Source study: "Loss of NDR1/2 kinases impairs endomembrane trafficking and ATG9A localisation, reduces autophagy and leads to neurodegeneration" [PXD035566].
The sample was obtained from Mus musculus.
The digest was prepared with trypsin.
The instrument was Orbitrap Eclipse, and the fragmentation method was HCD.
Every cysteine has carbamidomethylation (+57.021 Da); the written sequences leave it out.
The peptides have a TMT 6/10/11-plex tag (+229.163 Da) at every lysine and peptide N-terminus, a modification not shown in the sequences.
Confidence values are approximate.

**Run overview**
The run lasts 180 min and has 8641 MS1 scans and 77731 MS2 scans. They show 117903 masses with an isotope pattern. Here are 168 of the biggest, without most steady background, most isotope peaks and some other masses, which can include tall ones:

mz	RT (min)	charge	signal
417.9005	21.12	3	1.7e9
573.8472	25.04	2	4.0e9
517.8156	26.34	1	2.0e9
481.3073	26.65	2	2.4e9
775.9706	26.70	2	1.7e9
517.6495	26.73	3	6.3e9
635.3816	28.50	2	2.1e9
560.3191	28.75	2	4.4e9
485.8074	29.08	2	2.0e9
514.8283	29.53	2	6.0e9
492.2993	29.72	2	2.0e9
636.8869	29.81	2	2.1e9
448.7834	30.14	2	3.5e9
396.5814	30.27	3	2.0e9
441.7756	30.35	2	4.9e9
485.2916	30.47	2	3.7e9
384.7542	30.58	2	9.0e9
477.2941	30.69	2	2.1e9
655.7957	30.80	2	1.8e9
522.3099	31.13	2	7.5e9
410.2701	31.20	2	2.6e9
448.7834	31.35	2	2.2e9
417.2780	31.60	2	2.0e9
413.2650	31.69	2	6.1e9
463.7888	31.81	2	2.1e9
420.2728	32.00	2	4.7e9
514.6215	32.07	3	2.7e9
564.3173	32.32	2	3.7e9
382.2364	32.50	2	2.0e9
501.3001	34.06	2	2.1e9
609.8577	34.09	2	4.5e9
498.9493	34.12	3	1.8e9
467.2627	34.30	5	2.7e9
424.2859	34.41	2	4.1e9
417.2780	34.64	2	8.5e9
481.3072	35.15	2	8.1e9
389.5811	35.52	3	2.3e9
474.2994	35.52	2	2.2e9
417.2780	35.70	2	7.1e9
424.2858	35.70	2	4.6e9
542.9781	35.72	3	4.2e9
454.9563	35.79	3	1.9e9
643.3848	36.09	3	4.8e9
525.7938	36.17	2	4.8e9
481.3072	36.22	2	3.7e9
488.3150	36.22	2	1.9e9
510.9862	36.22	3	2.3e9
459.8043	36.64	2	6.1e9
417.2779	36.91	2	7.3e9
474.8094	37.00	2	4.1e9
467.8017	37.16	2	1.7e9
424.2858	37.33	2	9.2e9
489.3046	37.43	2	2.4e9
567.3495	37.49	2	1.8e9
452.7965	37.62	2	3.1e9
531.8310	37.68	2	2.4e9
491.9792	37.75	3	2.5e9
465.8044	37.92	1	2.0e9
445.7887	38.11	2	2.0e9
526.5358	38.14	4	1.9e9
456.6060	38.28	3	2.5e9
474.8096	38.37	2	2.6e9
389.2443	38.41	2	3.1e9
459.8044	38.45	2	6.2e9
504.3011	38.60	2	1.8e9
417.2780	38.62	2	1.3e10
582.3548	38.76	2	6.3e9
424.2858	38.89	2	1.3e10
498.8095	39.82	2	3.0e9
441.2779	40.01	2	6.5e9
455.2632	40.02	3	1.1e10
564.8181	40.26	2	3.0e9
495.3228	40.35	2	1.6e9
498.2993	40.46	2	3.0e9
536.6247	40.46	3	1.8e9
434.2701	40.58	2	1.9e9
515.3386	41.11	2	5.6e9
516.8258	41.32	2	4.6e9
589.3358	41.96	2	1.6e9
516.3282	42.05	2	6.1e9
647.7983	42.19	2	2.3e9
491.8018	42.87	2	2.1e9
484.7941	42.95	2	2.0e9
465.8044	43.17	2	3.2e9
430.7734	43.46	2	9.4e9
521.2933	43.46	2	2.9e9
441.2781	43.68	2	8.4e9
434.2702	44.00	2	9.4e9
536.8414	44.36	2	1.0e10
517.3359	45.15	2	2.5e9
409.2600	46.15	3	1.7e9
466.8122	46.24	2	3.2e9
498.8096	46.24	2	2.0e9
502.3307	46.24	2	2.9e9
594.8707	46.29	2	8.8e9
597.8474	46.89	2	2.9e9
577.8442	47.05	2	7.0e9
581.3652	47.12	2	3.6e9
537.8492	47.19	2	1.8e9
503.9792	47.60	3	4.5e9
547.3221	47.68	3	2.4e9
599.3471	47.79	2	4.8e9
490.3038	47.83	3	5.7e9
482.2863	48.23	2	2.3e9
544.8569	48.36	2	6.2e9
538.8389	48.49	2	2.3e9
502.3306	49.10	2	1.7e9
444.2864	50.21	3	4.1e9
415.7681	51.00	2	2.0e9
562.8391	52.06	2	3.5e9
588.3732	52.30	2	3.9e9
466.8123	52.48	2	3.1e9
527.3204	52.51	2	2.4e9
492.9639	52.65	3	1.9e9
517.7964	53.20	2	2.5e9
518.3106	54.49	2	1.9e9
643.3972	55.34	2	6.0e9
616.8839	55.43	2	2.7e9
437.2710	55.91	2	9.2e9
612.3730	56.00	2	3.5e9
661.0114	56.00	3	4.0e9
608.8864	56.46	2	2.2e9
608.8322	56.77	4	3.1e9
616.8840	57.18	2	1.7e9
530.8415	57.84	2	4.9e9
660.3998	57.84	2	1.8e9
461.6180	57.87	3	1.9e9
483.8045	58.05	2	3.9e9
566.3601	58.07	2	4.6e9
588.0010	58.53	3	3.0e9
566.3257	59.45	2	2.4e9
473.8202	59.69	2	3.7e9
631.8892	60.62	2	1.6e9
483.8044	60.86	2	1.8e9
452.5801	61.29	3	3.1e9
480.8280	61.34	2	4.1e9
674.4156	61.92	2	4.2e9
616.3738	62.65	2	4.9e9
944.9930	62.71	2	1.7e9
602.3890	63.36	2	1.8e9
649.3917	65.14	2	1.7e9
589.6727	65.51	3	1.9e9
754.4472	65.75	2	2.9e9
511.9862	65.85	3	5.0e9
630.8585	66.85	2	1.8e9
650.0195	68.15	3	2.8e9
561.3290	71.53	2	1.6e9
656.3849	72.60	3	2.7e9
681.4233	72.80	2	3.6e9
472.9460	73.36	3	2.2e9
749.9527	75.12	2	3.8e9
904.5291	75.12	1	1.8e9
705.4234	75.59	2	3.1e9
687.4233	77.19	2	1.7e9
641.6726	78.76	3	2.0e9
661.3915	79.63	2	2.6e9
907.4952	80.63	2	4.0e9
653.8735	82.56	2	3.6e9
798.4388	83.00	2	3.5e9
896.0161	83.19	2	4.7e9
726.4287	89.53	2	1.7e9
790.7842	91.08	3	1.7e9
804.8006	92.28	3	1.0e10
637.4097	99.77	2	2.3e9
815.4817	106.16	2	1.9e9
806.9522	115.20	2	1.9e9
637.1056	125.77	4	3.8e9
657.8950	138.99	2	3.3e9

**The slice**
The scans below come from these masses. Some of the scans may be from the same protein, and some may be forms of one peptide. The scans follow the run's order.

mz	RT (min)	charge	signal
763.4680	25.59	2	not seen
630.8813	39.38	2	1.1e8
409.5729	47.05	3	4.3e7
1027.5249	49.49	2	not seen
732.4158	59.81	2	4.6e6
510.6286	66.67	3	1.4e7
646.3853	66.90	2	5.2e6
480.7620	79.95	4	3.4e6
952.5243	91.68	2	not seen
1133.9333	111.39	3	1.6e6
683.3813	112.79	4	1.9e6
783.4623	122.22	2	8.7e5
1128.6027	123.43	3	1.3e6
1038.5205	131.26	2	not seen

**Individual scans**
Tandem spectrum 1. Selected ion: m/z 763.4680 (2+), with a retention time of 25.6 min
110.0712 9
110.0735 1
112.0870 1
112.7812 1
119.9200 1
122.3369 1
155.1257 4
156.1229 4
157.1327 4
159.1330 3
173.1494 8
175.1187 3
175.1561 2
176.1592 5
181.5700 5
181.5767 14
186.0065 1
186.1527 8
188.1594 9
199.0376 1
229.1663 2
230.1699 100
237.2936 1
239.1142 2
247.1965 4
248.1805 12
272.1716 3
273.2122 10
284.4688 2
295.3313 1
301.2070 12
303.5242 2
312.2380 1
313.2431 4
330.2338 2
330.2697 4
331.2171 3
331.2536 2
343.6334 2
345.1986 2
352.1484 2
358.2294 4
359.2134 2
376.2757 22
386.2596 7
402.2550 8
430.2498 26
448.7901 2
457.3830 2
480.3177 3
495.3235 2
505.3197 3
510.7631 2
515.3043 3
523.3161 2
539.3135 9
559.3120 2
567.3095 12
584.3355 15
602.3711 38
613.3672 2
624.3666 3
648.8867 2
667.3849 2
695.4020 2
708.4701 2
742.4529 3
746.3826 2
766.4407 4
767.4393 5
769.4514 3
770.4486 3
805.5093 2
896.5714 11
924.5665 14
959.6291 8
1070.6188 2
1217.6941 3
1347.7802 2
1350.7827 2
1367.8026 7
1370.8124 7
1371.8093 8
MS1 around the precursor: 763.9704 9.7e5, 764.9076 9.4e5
What each peak is: y1 = 376.28, y2 = 505.32, y3 = 602.37, y4 = 959.63, y4++ = 480.32, y6++ = 613.37, b1 = 301.21, b2 = 430.25, b3 = 567.31, b4 = 924.57, a1 = 273.21, a2 = 402.26, a3 = 539.31, a4 = 896.57, internal-EHK = 624.37, imm H = 110.07, whole tag = 230.17
Plausible peptides: {"AEHKPEK": "99%"}
Source protein: Dedicator of cytokinesis protein 10 (Dock10, Q8BZN6)

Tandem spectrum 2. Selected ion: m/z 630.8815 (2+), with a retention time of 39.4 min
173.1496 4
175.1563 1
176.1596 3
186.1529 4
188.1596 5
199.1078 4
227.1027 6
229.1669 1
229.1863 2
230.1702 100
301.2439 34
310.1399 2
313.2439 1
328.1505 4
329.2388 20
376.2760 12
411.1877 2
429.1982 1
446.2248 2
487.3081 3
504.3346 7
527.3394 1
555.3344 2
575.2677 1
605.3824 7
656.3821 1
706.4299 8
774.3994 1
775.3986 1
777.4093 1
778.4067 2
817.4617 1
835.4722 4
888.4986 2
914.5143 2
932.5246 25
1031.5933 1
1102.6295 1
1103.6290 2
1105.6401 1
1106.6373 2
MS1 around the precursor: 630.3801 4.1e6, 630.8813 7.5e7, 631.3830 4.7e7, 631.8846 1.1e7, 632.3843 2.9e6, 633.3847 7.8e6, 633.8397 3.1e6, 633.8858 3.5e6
What each peak is: y1 = 376.28, y2 = 504.33, y3 = 605.38, y4 = 706.43, y5 = 835.47, y6 = 932.52, b1 = 329.24, b3 = 555.33, b4 = 656.38, y2-NH3 = 487.31, y5-H2O = 817.46, y6-H2O = 914.51, a1 = 301.24, a3 = 527.34, internal-PE-CO = 199.11, internal-PE = 227.10, internal-PET-H2O = 310.14, internal-PET = 328.15, internal-PETT = 429.20, whole tag = 230.17
Plausible peptides: {"VPETTQK": "99%"}
Source protein: GTP:AMP phosphotransferase AK3, mitochondrial (Ak3, Q9WTP7)

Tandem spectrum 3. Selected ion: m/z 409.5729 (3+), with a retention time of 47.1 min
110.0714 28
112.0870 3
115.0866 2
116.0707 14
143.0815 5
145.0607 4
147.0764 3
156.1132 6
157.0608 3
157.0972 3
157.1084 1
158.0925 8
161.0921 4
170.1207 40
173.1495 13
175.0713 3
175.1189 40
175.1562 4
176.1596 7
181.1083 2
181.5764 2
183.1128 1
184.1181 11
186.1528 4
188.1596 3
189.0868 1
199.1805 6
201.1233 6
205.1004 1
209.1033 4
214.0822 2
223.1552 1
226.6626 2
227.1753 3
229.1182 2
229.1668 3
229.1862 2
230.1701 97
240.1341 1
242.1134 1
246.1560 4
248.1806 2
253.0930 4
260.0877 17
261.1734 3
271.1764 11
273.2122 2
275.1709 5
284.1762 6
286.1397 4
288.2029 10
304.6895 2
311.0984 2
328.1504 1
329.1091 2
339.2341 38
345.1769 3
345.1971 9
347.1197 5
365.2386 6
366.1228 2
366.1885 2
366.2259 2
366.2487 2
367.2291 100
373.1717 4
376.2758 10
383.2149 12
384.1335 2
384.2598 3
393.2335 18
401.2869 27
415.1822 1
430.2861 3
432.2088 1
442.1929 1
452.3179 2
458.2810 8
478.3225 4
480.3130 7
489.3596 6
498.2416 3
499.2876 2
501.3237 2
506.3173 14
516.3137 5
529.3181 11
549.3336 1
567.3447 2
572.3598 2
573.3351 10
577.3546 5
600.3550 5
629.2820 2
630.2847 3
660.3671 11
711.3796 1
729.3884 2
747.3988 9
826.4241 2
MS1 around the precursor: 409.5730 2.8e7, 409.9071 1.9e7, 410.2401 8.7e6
What each peak is: y1 = 175.12, y2 = 288.20, y3 = 401.29, y4 = 516.31, y5 = 573.34, y6 = 660.37, y7 = 747.40, b1 = 367.23, b1++ = 184.12, b2 = 480.31, b3 = 567.34, b3++ = 284.18, b6 = 826.42, y1-H2O = 157.11, y1-NH3 = 158.09, y2-NH3 = 271.18, y3-NH3 = 384.26, y4-NH3 = 499.29, y7-H2O = 729.39, b3-H2O = 549.33, b3-H2O++ = 275.17, a1 = 339.23, a2 = 452.32, internal-SG = 145.06, internal-SS-CO = 147.08, internal-SS-H2O = 157.06, internal-SS = 175.07, internal-LS-H2O = 183.11, internal-LL-CO = 199.18, internal-LS = 201.12, internal-LL = 227.18, internal-DL = 229.12, internal-SGD = 260.09, internal-GDL = 286.14, internal-LSSG = 345.18, internal-SSGD = 347.12, internal-SGDL = 373.17, imm H = 110.07, imm R-NH3 = 112.09, whole tag = 230.17
Plausible peptides: {"HLSSGDLLR": "99%"}
Source protein: GTP:AMP phosphotransferase AK3, mitochondrial (Ak3, Q9WTP7)

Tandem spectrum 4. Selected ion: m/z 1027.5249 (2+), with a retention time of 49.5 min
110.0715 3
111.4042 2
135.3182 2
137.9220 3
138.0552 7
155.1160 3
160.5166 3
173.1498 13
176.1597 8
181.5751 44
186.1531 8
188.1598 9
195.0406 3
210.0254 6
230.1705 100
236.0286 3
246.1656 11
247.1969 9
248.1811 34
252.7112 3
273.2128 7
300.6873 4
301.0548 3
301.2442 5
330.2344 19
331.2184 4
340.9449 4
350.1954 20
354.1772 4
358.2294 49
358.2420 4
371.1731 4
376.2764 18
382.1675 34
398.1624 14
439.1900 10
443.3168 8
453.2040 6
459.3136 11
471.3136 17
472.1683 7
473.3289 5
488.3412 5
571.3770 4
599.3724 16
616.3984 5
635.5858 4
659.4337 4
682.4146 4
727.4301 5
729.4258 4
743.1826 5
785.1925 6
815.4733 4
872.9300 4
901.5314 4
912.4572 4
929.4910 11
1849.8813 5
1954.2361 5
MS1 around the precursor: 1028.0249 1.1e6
What each peak is: y1 = 376.28, b1 = 358.23, b2 = 471.31, b3 = 599.37, b4 = 727.43, b6 = 929.49, y2-CH4SO = 459.31, y4-CH4SO = 659.43, y6-CH4SO = 901.53, b6-NH3 = 912.46, a1 = 330.23, a2 = 443.32, a3 = 571.38, whole tag = 230.17
Plausible peptides: {"QLQQSDCQNSLM[+15.9949]K": "70%"}
Source protein: Dedicator of cytokinesis protein 10 (Dock10, Q8BZN6), if the peptide is right

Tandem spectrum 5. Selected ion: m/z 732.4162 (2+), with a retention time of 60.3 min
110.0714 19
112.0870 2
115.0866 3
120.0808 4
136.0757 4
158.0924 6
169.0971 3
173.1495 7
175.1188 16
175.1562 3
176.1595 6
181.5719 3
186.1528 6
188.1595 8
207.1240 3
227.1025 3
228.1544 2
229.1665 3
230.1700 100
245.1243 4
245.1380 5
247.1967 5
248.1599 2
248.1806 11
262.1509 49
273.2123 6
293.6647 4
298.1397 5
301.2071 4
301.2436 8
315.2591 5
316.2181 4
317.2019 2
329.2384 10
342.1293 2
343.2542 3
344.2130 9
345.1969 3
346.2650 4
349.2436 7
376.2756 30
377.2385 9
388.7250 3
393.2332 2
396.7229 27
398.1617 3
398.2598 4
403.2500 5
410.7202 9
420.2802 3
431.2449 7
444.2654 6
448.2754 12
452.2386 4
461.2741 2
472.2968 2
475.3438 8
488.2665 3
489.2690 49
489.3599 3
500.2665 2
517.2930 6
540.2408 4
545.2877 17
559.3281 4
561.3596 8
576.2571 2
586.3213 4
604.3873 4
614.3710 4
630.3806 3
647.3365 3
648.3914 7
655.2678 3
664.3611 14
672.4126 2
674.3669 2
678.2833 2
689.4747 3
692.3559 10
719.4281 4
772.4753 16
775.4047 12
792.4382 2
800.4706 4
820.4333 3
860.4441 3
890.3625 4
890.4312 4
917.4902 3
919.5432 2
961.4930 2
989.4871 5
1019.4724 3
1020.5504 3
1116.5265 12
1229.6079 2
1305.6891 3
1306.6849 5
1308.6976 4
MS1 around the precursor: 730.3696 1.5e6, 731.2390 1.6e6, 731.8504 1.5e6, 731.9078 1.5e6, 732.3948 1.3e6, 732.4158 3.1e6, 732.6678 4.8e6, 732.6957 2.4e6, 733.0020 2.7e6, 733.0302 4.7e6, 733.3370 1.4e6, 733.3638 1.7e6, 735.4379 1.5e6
What each peak is: y1 = 376.28, y2 = 475.34, y3 = 604.39, y5 = 772.48, y6 = 919.54, y7++ = 517.29, b1 = 344.21, b2 = 431.24, b3 = 545.29, b4 = 692.36, b6 = 860.44, b7 = 989.49, a1 = 316.22, a2 = 403.25, a4 = 664.36, a7 = 961.49, imm F = 120.08, whole tag = 230.17
Plausible peptides: {"NSNFPAEVK": "99%"}
Source protein: Dedicator of cytokinesis protein 10 (Dock10, Q8BZN6)
Apparently also in the isolation window: VCPPHM[+15.9949]LPEDGANLSSAR [z=3] - y1 = 175.12, b2 = 489.27, b3 = 586.32, y8 = 775.40, b5 = 820.43, y9 = 890.43, y10 = 1019.47, y11 = 1116.53, y12 = 1229.61

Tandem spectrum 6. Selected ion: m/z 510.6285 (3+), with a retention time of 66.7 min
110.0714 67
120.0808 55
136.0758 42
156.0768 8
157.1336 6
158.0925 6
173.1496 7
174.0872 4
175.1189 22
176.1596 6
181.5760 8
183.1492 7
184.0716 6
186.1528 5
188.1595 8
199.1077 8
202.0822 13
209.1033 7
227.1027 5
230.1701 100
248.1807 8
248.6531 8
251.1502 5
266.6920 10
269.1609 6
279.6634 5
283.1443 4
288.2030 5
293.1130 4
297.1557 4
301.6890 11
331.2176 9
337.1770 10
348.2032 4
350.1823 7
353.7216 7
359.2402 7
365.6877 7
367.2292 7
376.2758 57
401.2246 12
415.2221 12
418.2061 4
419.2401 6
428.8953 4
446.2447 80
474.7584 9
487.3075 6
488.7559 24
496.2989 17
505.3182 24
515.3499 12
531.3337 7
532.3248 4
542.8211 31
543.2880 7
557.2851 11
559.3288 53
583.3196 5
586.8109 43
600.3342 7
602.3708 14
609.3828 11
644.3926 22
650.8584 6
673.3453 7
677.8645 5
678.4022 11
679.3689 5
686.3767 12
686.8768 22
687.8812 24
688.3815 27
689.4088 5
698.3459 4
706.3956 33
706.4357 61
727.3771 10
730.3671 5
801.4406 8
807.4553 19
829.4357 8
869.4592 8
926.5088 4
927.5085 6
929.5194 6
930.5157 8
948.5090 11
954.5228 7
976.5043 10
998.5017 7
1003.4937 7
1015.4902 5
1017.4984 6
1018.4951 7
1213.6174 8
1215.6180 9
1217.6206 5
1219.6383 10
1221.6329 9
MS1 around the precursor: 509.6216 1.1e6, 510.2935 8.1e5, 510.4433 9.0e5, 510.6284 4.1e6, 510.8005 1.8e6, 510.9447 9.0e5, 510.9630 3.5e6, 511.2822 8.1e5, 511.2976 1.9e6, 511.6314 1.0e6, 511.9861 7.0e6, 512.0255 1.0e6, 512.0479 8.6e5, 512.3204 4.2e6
What each peak is: y1 = 376.28, y2++ = 266.69, y6++ = 542.82, y7++ = 600.33, b1 = 331.22, b2 = 446.24, b3 = 559.33, b4 = 706.40, b5 = 869.46, b6 = 998.50, y2-NH3 = 515.35, y3-NH3 = 644.39, y4-NH3 = 807.46, y5-NH3 = 954.52, b4-H2O = 688.38, a3 = 531.33, a4 = 678.40, imm F = 120.08, imm Y = 136.08, whole tag = 230.17
Plausible peptides: {"TDLFYERK": "99%"}
Source protein: PHD finger-like domain-containing protein 5A (Phf5a, P83870)

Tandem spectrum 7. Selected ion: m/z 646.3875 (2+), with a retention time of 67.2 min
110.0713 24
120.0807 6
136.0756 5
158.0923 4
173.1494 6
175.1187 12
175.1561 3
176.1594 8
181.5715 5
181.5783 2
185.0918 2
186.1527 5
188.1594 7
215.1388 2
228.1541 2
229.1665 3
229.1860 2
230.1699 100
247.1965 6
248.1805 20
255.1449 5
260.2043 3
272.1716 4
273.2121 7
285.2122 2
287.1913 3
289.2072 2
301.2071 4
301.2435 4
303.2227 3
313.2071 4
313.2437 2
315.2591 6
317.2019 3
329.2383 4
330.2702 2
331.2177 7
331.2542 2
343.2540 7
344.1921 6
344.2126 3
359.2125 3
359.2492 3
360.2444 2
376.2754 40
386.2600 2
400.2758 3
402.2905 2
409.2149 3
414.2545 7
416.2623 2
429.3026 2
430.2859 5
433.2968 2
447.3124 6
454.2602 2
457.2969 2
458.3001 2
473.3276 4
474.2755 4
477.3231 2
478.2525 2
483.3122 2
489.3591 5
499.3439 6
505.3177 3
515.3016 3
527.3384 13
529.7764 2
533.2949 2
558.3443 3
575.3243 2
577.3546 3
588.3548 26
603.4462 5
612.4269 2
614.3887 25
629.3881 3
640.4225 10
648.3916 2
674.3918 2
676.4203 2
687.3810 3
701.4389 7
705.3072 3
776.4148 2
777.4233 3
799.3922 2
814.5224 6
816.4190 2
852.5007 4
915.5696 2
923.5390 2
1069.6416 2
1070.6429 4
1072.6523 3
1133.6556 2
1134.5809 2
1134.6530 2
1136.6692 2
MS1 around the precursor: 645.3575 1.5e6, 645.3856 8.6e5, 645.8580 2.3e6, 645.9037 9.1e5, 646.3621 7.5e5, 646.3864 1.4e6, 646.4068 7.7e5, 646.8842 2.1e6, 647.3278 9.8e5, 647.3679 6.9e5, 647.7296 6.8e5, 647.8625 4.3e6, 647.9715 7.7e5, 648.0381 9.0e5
What each peak is: y1 = 376.28, y3 = 588.35, y4 = 701.44, y5 = 814.52, y6 = 915.57, b2 = 478.25, y1-NH3 = 359.25, y2-NH3 = 474.28, b2-CH4SO = 414.25, b3-CH4SO = 527.34, b4-CH4SO = 640.42, b6-CH4SO = 852.50, p-CH4SO++ = 614.39, whole tag = 230.17
Plausible peptides: {"M[+15.9949]TILPDK": "99%"}
Source protein: Synaptotagmin-11 (Syt11, Q9R0N3)

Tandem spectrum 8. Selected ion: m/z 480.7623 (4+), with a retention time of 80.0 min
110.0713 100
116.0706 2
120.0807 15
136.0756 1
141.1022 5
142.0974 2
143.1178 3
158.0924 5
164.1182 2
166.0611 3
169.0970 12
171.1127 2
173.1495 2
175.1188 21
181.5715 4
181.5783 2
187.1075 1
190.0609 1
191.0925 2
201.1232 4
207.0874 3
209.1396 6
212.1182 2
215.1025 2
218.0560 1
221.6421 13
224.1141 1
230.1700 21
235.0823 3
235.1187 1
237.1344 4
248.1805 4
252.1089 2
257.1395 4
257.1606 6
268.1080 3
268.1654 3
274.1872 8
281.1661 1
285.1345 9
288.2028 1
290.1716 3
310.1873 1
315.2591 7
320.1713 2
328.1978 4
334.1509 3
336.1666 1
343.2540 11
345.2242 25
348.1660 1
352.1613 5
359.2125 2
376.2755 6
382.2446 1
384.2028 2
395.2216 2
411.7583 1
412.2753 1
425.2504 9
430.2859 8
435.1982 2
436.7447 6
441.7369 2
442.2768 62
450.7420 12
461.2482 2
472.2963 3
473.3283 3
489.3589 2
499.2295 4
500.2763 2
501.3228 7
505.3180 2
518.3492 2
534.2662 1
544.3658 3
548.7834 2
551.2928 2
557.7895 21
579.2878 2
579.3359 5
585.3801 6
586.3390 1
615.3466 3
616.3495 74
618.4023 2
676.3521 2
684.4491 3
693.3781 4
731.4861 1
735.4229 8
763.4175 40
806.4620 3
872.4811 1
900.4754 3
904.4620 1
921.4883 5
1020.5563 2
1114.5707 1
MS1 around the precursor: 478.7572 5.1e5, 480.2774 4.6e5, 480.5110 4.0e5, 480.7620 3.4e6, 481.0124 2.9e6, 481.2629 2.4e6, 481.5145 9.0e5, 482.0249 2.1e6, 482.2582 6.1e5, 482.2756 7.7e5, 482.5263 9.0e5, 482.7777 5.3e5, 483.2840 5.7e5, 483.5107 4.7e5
What each peak is: y1 = 175.12, y2 = 274.19, y3 = 345.22, y4 = 442.28, y4++ = 221.64, y5 = 579.34, y5++ = 290.17, y6 = 693.38, y7 = 806.46, y8 = 921.49, y8++ = 461.25, y9 = 1020.56, b1 = 343.25, b2 = 430.29, b3 = 501.32, b4 = 616.35, b5 = 763.42, b6 = 900.48, b6++ = 450.74, b7++ = 500.28, b8 = 1114.57, b8++ = 557.79, y1-NH3 = 158.09, y2-NH3 = 257.16, y3-NH3 = 328.20, y4-NH3 = 425.25, y6-NH3 = 676.35, y7-NH3++ = 395.22, y8-NH3 = 904.46, b2-H2O = 412.28, b6-H2O++ = 441.74, b8-H2O++ = 548.78, a1 = 315.26, a3 = 473.33, a5 = 735.42, a6 = 872.48, internal-PA-CO = 141.10, internal-AV-CO = 143.12, internal-PA = 169.10, internal-AV = 171.11, internal-VD-CO = 187.11, internal-HV-CO = 209.14, internal-VD = 215.10, internal-NH-CO = 224.11, internal-HP = 235.12, internal-HV = 237.13, internal-NH = 252.11, internal-FH-CO = 257.14, internal-PAV = 268.17, internal-FH = 285.13, internal-HVD = 352.16, internal-FHV = 384.20, internal-DFHV = 499.23, imm H = 110.07, imm F = 120.08, whole tag = 230.17
Plausible peptides: {"ISADFHVDLNHPAVR": "99%"}
Source protein: Dedicator of cytokinesis protein 10 (Dock10, Q8BZN6)

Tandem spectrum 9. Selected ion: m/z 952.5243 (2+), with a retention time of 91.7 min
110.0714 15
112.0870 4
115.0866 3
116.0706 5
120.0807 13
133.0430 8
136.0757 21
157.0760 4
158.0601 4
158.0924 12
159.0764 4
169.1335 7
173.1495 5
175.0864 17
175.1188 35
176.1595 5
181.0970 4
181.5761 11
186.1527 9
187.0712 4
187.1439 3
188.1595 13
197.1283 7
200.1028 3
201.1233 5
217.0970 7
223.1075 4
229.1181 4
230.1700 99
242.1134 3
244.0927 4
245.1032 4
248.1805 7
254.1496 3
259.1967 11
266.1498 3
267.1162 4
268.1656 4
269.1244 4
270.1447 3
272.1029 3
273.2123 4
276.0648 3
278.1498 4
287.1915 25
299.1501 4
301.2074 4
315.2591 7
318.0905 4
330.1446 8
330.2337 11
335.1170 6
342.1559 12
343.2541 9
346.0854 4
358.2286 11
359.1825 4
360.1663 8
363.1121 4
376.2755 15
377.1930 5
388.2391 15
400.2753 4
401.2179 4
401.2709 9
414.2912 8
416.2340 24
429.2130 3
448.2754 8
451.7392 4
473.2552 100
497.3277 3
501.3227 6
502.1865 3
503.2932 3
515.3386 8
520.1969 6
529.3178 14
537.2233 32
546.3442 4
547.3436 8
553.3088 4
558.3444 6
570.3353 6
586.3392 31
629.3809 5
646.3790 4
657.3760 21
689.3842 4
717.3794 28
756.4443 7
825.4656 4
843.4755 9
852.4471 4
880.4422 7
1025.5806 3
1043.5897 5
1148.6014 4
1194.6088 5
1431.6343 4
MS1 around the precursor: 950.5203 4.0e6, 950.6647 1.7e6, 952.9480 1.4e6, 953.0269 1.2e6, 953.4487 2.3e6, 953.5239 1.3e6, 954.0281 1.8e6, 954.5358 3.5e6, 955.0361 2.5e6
What each peak is: y1 = 175.12, y5 = 570.34, y10 = 1148.60, b1 = 287.19, b2 = 416.23, b3 = 529.32, b4 = 657.38, b5 = 756.44, b6 = 843.48, b8 = 1043.59, y1-NH3 = 158.09, y5-NH3 = 553.31, b6-H2O = 825.47, b8-H2O = 1025.58, a1 = 259.20, a2 = 388.24, a3 = 501.32, a4 = 629.38, internal-PVA = 268.17, imm R-NH3 = 112.09, imm Y = 136.08, whole tag = 230.17
Plausible peptides: {"GELQVSLSYQPVAQR": "99%"}
Source protein: Synaptotagmin-11 (Syt11, Q9R0N3)

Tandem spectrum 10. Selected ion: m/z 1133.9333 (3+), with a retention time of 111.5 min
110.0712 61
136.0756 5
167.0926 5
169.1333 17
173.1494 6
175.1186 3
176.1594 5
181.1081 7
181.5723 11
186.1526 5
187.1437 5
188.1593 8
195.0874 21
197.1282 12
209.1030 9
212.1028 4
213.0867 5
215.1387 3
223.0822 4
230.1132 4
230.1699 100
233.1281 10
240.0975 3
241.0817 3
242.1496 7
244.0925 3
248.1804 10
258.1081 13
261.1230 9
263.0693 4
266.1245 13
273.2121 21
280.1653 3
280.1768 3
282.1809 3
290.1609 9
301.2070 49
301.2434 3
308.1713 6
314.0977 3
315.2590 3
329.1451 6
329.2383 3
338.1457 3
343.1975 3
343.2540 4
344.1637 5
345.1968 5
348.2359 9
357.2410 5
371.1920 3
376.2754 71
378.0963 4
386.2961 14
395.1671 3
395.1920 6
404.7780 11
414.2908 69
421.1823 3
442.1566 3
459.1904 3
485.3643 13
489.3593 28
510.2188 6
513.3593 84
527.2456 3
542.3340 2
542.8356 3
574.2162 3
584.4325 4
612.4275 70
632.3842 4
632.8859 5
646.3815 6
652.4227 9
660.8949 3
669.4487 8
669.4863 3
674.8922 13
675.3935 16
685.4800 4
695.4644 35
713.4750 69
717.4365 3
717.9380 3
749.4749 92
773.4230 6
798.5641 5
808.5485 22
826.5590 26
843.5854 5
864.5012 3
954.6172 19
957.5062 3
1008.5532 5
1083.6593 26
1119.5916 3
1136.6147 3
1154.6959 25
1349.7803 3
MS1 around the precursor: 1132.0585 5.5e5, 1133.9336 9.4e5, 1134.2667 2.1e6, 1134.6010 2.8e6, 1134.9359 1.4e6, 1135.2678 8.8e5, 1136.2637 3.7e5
What each peak is: y1 = 376.28, y2 = 489.36, y3 = 652.42, y4 = 749.47, y5 = 864.50, y7 = 1008.55, y8 = 1136.61, b1 = 301.21, b2 = 414.29, b3 = 513.36, b4 = 612.43, b5 = 713.48, b6 = 826.56, b7 = 954.62, b8 = 1083.66, b9 = 1154.70, b10++ = 646.38, b11++ = 674.89, y8-NH3 = 1119.59, b5-H2O = 695.46, b6-H2O = 808.55, a1 = 273.21, a2 = 386.30, a3 = 485.36, a4 = 584.43, a5 = 685.48, a6 = 798.56, internal-HG-CO = 167.09, internal-PV-CO = 169.13, internal-AH-CO = 181.11, internal-TI-CO = 187.14, internal-HG = 195.09, internal-PV = 197.13, internal-AH = 209.10, internal-QT-H2O = 212.10, internal-DP = 213.09, internal-TI = 215.14, internal-QT = 230.11, internal-PY-CO = 233.13, internal-QE-H2O = 240.10, internal-IQ = 242.15, internal-DQ = 244.09, internal-QE = 258.11, internal-PY = 261.12, internal-M[+15.9949]D = 263.07, internal-AHG = 266.12, internal-HGL = 308.17, internal-QEA = 329.15, internal-EAH = 338.15, internal-TIQ = 343.20, internal-PVM[+15.9949] = 344.16, internal-IQE = 371.19, internal-M[+15.9949]DD = 378.10, internal-EAHG = 395.17, internal-PVM[+15.9949]D = 459.19, internal-PVM[+15.9949]DD = 574.22, imm H = 110.07, imm Y = 136.08, whole tag = 230.17, b11++ 13C = 675.39
Plausible peptides: {"ALVVTIQEAHGLPVM[+15.9949]DDQTQGSDPYIK": "99%"}
Source protein: Synaptotagmin-11 (Syt11, Q9R0N3)

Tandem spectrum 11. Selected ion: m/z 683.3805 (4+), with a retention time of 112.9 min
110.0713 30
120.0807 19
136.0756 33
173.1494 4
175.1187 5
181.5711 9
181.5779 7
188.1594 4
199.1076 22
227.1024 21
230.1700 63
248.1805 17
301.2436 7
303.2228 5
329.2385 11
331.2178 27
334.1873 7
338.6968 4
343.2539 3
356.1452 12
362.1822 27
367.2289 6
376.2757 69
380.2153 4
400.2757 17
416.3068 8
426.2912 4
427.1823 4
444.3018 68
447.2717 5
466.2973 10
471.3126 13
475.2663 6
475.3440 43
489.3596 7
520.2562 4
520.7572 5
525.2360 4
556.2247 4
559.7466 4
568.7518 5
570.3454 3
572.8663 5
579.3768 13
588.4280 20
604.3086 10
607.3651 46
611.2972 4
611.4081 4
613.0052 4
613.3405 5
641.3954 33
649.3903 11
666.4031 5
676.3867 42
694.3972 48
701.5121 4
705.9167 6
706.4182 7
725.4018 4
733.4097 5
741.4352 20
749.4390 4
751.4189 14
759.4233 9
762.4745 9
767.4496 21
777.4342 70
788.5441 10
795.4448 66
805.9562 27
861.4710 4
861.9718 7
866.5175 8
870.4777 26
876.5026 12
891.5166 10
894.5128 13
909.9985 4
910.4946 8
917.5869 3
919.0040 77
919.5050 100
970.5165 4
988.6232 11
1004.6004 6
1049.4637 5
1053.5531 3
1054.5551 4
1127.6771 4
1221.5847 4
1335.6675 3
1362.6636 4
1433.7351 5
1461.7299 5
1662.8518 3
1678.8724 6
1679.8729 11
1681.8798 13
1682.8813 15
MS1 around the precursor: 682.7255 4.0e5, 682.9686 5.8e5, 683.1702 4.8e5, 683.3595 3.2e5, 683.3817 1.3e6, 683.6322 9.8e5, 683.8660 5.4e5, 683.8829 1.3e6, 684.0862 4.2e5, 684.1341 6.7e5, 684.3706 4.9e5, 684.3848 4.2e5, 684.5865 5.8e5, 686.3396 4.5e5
What each peak is: y1 = 376.28, y2 = 475.34, y3 = 588.43, y4 = 701.51, y5 = 788.54, y6 = 917.59, y7 = 988.62, y8++ = 572.87, y9++ = 641.40, y10++ = 705.92, y11++ = 741.44, y12++ = 805.96, y13++ = 870.48, y14++ = 919.00, y14+++ = 613.01, b1 = 331.22, b2 = 444.30, b3 = 607.37, b4 = 694.40, b5 = 795.44, b6 = 894.51, y13-H2O++ = 861.47, y13-NH3++ = 861.97, y14-H2O++ = 910.00, y14-NH3++ = 910.49, b2-H2O = 426.29, b4-H2O = 676.39, b5-H2O = 777.43, b6-H2O = 876.50, a1 = 303.22, a2 = 416.31, a4 = 666.40, a5 = 767.45, a6 = 866.52, internal-PE-CO = 199.11, internal-PE = 227.10, internal-PEE = 356.15, internal-PEEA = 427.18, internal-PEEAE = 556.22, imm H = 110.07, imm Y = 136.08, whole tag = 230.17, y14+++ 13C = 613.34, y10++ 13C = 706.42, y14++ 13C = 919.51
Plausible peptides: {"TLYSTVPEEAEHRAESLLVK": "99%"}
Source protein: Dedicator of cytokinesis protein 10 (Dock10, Q8BZN6)

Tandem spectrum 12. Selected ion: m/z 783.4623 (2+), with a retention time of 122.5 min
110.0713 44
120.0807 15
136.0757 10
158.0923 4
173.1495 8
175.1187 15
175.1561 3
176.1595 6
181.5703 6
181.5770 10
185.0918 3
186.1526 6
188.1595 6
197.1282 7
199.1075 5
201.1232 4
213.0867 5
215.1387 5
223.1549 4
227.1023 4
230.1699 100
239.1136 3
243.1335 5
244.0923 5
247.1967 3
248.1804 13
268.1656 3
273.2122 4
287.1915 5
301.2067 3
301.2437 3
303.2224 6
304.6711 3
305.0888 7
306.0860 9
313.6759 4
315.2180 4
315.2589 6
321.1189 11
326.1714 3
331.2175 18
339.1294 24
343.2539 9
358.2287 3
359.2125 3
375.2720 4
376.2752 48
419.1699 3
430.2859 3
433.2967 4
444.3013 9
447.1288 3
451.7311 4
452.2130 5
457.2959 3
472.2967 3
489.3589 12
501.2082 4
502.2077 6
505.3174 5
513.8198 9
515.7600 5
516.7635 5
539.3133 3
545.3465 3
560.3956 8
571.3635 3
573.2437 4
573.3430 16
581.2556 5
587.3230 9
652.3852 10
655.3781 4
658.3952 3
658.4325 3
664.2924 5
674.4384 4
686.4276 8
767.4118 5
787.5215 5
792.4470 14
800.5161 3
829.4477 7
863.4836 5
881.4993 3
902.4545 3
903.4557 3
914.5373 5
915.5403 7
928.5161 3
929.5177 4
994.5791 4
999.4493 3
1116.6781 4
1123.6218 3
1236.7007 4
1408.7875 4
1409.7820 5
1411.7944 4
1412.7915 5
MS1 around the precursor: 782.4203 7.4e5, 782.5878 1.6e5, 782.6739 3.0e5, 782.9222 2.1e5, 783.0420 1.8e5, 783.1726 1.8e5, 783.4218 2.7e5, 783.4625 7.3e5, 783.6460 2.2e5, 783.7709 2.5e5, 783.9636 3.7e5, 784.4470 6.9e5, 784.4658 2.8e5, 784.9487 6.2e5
What each peak is: y1 = 376.28, y2 = 505.32, y3 = 652.39, y4 = 767.41, b1 = 331.22, b2 = 444.30, b3 = 573.34, b4 = 686.43, b6 = 914.54, a1 = 303.22, a3 = 545.35, a4 = 658.43, imm F = 120.08, whole tag = 230.17
Plausible peptides: {"TIELIDFEK": "99%"}
Source protein: DNA-directed RNA polymerase III subunit RPC2 (Polr3b, P59470)

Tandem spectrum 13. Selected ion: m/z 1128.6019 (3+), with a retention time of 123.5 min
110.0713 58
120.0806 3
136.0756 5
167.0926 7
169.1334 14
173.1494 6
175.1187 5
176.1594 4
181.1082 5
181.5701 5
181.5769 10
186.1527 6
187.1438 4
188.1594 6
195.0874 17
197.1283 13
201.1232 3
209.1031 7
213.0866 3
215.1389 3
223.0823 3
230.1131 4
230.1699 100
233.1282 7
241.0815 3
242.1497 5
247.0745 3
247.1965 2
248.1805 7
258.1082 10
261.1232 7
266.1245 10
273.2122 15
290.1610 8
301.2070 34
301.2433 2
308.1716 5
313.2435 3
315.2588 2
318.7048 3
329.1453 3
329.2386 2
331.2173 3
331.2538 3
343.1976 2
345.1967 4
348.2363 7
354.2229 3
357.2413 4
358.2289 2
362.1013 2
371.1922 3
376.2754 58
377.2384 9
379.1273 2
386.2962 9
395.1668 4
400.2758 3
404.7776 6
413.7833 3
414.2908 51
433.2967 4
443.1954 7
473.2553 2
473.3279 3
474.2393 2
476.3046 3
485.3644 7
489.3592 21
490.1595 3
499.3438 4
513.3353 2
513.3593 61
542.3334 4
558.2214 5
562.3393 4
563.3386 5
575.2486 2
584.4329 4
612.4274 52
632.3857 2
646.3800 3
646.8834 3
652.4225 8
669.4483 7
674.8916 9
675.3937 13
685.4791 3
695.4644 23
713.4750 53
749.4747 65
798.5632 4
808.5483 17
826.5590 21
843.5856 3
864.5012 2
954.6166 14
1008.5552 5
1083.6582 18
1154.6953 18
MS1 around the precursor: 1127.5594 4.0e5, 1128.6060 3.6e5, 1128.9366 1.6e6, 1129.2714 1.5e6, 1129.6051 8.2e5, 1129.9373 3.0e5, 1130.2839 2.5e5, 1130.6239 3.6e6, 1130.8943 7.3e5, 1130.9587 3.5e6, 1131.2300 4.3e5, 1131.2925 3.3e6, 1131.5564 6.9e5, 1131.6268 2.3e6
Compared with scan 10, this peptide measures about 15.99 Da lighter. The peaks in common include scan 10's b10++, b11++, y1, y2, y3, y4, y5 and y7.
What each peak is: y1 = 376.28, y2 = 489.36, y3 = 652.42, y4 = 749.47, y5 = 864.50, y7 = 1008.56, b1 = 301.21, b2 = 414.29, b3 = 513.36, b4 = 612.43, b5 = 713.48, b6 = 826.56, b7 = 954.62, b8 = 1083.66, b9 = 1154.70, b10++ = 646.38, b11++ = 674.89, b5-H2O = 695.46, b6-H2O = 808.55, a1 = 273.21, a2 = 386.30, a3 = 485.36, a4 = 584.43, a5 = 685.48, a6 = 798.56, internal-HG-CO = 167.09, internal-PV-CO = 169.13, internal-AH-CO = 181.11, internal-TI-CO = 187.14, internal-HG = 195.09, internal-PV = 197.13, internal-VT = 201.12, internal-AH = 209.10, internal-DP = 213.09, internal-TI = 215.14, internal-QT = 230.11, internal-PY-CO = 233.13, internal-IQ = 242.15, internal-MD = 247.07, internal-QE = 258.11, internal-PY = 261.12, internal-AHG = 266.12, internal-HGL = 308.17, internal-QEA = 329.15, internal-TIQ = 343.20, internal-MDD = 362.10, internal-IQE = 371.19, internal-EAHG = 395.17, internal-PVMD = 443.20, internal-MDDQ = 490.16, internal-PVMDD = 558.22, imm H = 110.07, imm Y = 136.08, whole tag = 230.17, b10++ 13C = 646.88, b11++ 13C = 675.39
Plausible peptides: {"ALVVTIQEAHGLPVMDDQTQGSDPYIK": "99%"}
Source protein: Synaptotagmin-11 (Syt11, Q9R0N3)

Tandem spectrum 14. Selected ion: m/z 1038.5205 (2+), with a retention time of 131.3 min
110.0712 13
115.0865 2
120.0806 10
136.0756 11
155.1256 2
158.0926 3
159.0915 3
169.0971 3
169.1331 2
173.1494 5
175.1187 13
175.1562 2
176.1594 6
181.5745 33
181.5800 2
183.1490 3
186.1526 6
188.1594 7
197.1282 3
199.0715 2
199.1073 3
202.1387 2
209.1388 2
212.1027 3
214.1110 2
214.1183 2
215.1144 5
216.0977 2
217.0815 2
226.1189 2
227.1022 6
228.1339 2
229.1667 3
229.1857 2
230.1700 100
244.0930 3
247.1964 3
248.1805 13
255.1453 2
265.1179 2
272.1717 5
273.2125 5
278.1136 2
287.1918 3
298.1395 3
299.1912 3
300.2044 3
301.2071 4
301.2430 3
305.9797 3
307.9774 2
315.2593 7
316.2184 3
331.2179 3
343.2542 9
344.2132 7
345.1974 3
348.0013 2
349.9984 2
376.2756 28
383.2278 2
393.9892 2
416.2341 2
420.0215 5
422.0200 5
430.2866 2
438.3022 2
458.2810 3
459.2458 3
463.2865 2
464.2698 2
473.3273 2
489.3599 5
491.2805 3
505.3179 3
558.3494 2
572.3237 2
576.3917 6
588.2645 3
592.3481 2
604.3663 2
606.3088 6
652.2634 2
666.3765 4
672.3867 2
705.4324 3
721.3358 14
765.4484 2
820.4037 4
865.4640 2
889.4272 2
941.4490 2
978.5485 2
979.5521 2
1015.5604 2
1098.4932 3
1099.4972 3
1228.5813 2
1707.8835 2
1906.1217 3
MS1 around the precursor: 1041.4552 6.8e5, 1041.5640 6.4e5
What each peak is: y1 = 376.28, y2 = 489.36, y3 = 576.39, y4 = 705.43, y6 = 978.55, b1 = 344.21, b2 = 491.28, b3 = 606.31, b4 = 721.34, b5 = 820.40, b7 = 1098.49, a1 = 316.22, a2 = 463.29, imm F = 120.08, imm Y = 136.08, imm W = 159.09, whole tag = 230.17, y6 13C = 979.55, b7 13C = 1099.50
Plausible peptides: {"NFDDVYDSWESIK": "99%"}
Source protein: Alpha-galactosidase A (Gla, P51569)

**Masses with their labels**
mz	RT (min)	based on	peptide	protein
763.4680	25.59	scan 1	AEHKPEK	Dock10
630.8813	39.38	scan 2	VPETTQK	Ak3
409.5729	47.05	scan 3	HLSSGDLLR	Ak3
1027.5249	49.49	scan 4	QLQQSDCQNSLM[+15.9949]K (uncertain)	Dock10, if the peptide is right
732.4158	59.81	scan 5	NSNFPAEVK	Dock10
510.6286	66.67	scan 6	TDLFYERK	Phf5a
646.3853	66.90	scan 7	M[+15.9949]TILPDK	Syt11
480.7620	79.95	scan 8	ISADFHVDLNHPAVR	Dock10
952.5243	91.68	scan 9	GELQVSLSYQPVAQR	Syt11
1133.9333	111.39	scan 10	ALVVTIQEAHGLPVM[+15.9949]DDQTQGSDPYIK	Syt11
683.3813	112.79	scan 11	TLYSTVPEEAEHRAESLLVK	Dock10
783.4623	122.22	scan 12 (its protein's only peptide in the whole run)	TIELIDFEK	Polr3b (rests on one peptide)
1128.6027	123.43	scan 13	ALVVTIQEAHGLPVMDDQTQGSDPYIK	Syt11
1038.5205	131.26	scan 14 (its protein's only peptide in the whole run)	NFDDVYDSWESIK	Gla (rests on one peptide)

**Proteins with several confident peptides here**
- Scans 1, 5, 8 and 11: 4 peptides of Dedicator of cytokinesis protein 10 (Dock10, Q8BZN6). These scans cover residues 91-110, 140-146, 438-452 and 1647-1655 of its 2187 residues. Scan 4 may belong here too.
- Scans 2 and 3: 2 peptides of GTP:AMP phosphotransferase AK3, mitochondrial (Ak3, Q9WTP7). These scans cover residues 35-43 and 216-222 of its 227 residues.
- Scans 7, 9, 10 and 13: 3 peptides of Synaptotagmin-11 (Syt11, Q9R0N3). These scans cover residues 172-205 and 292-306 of its 430 residues.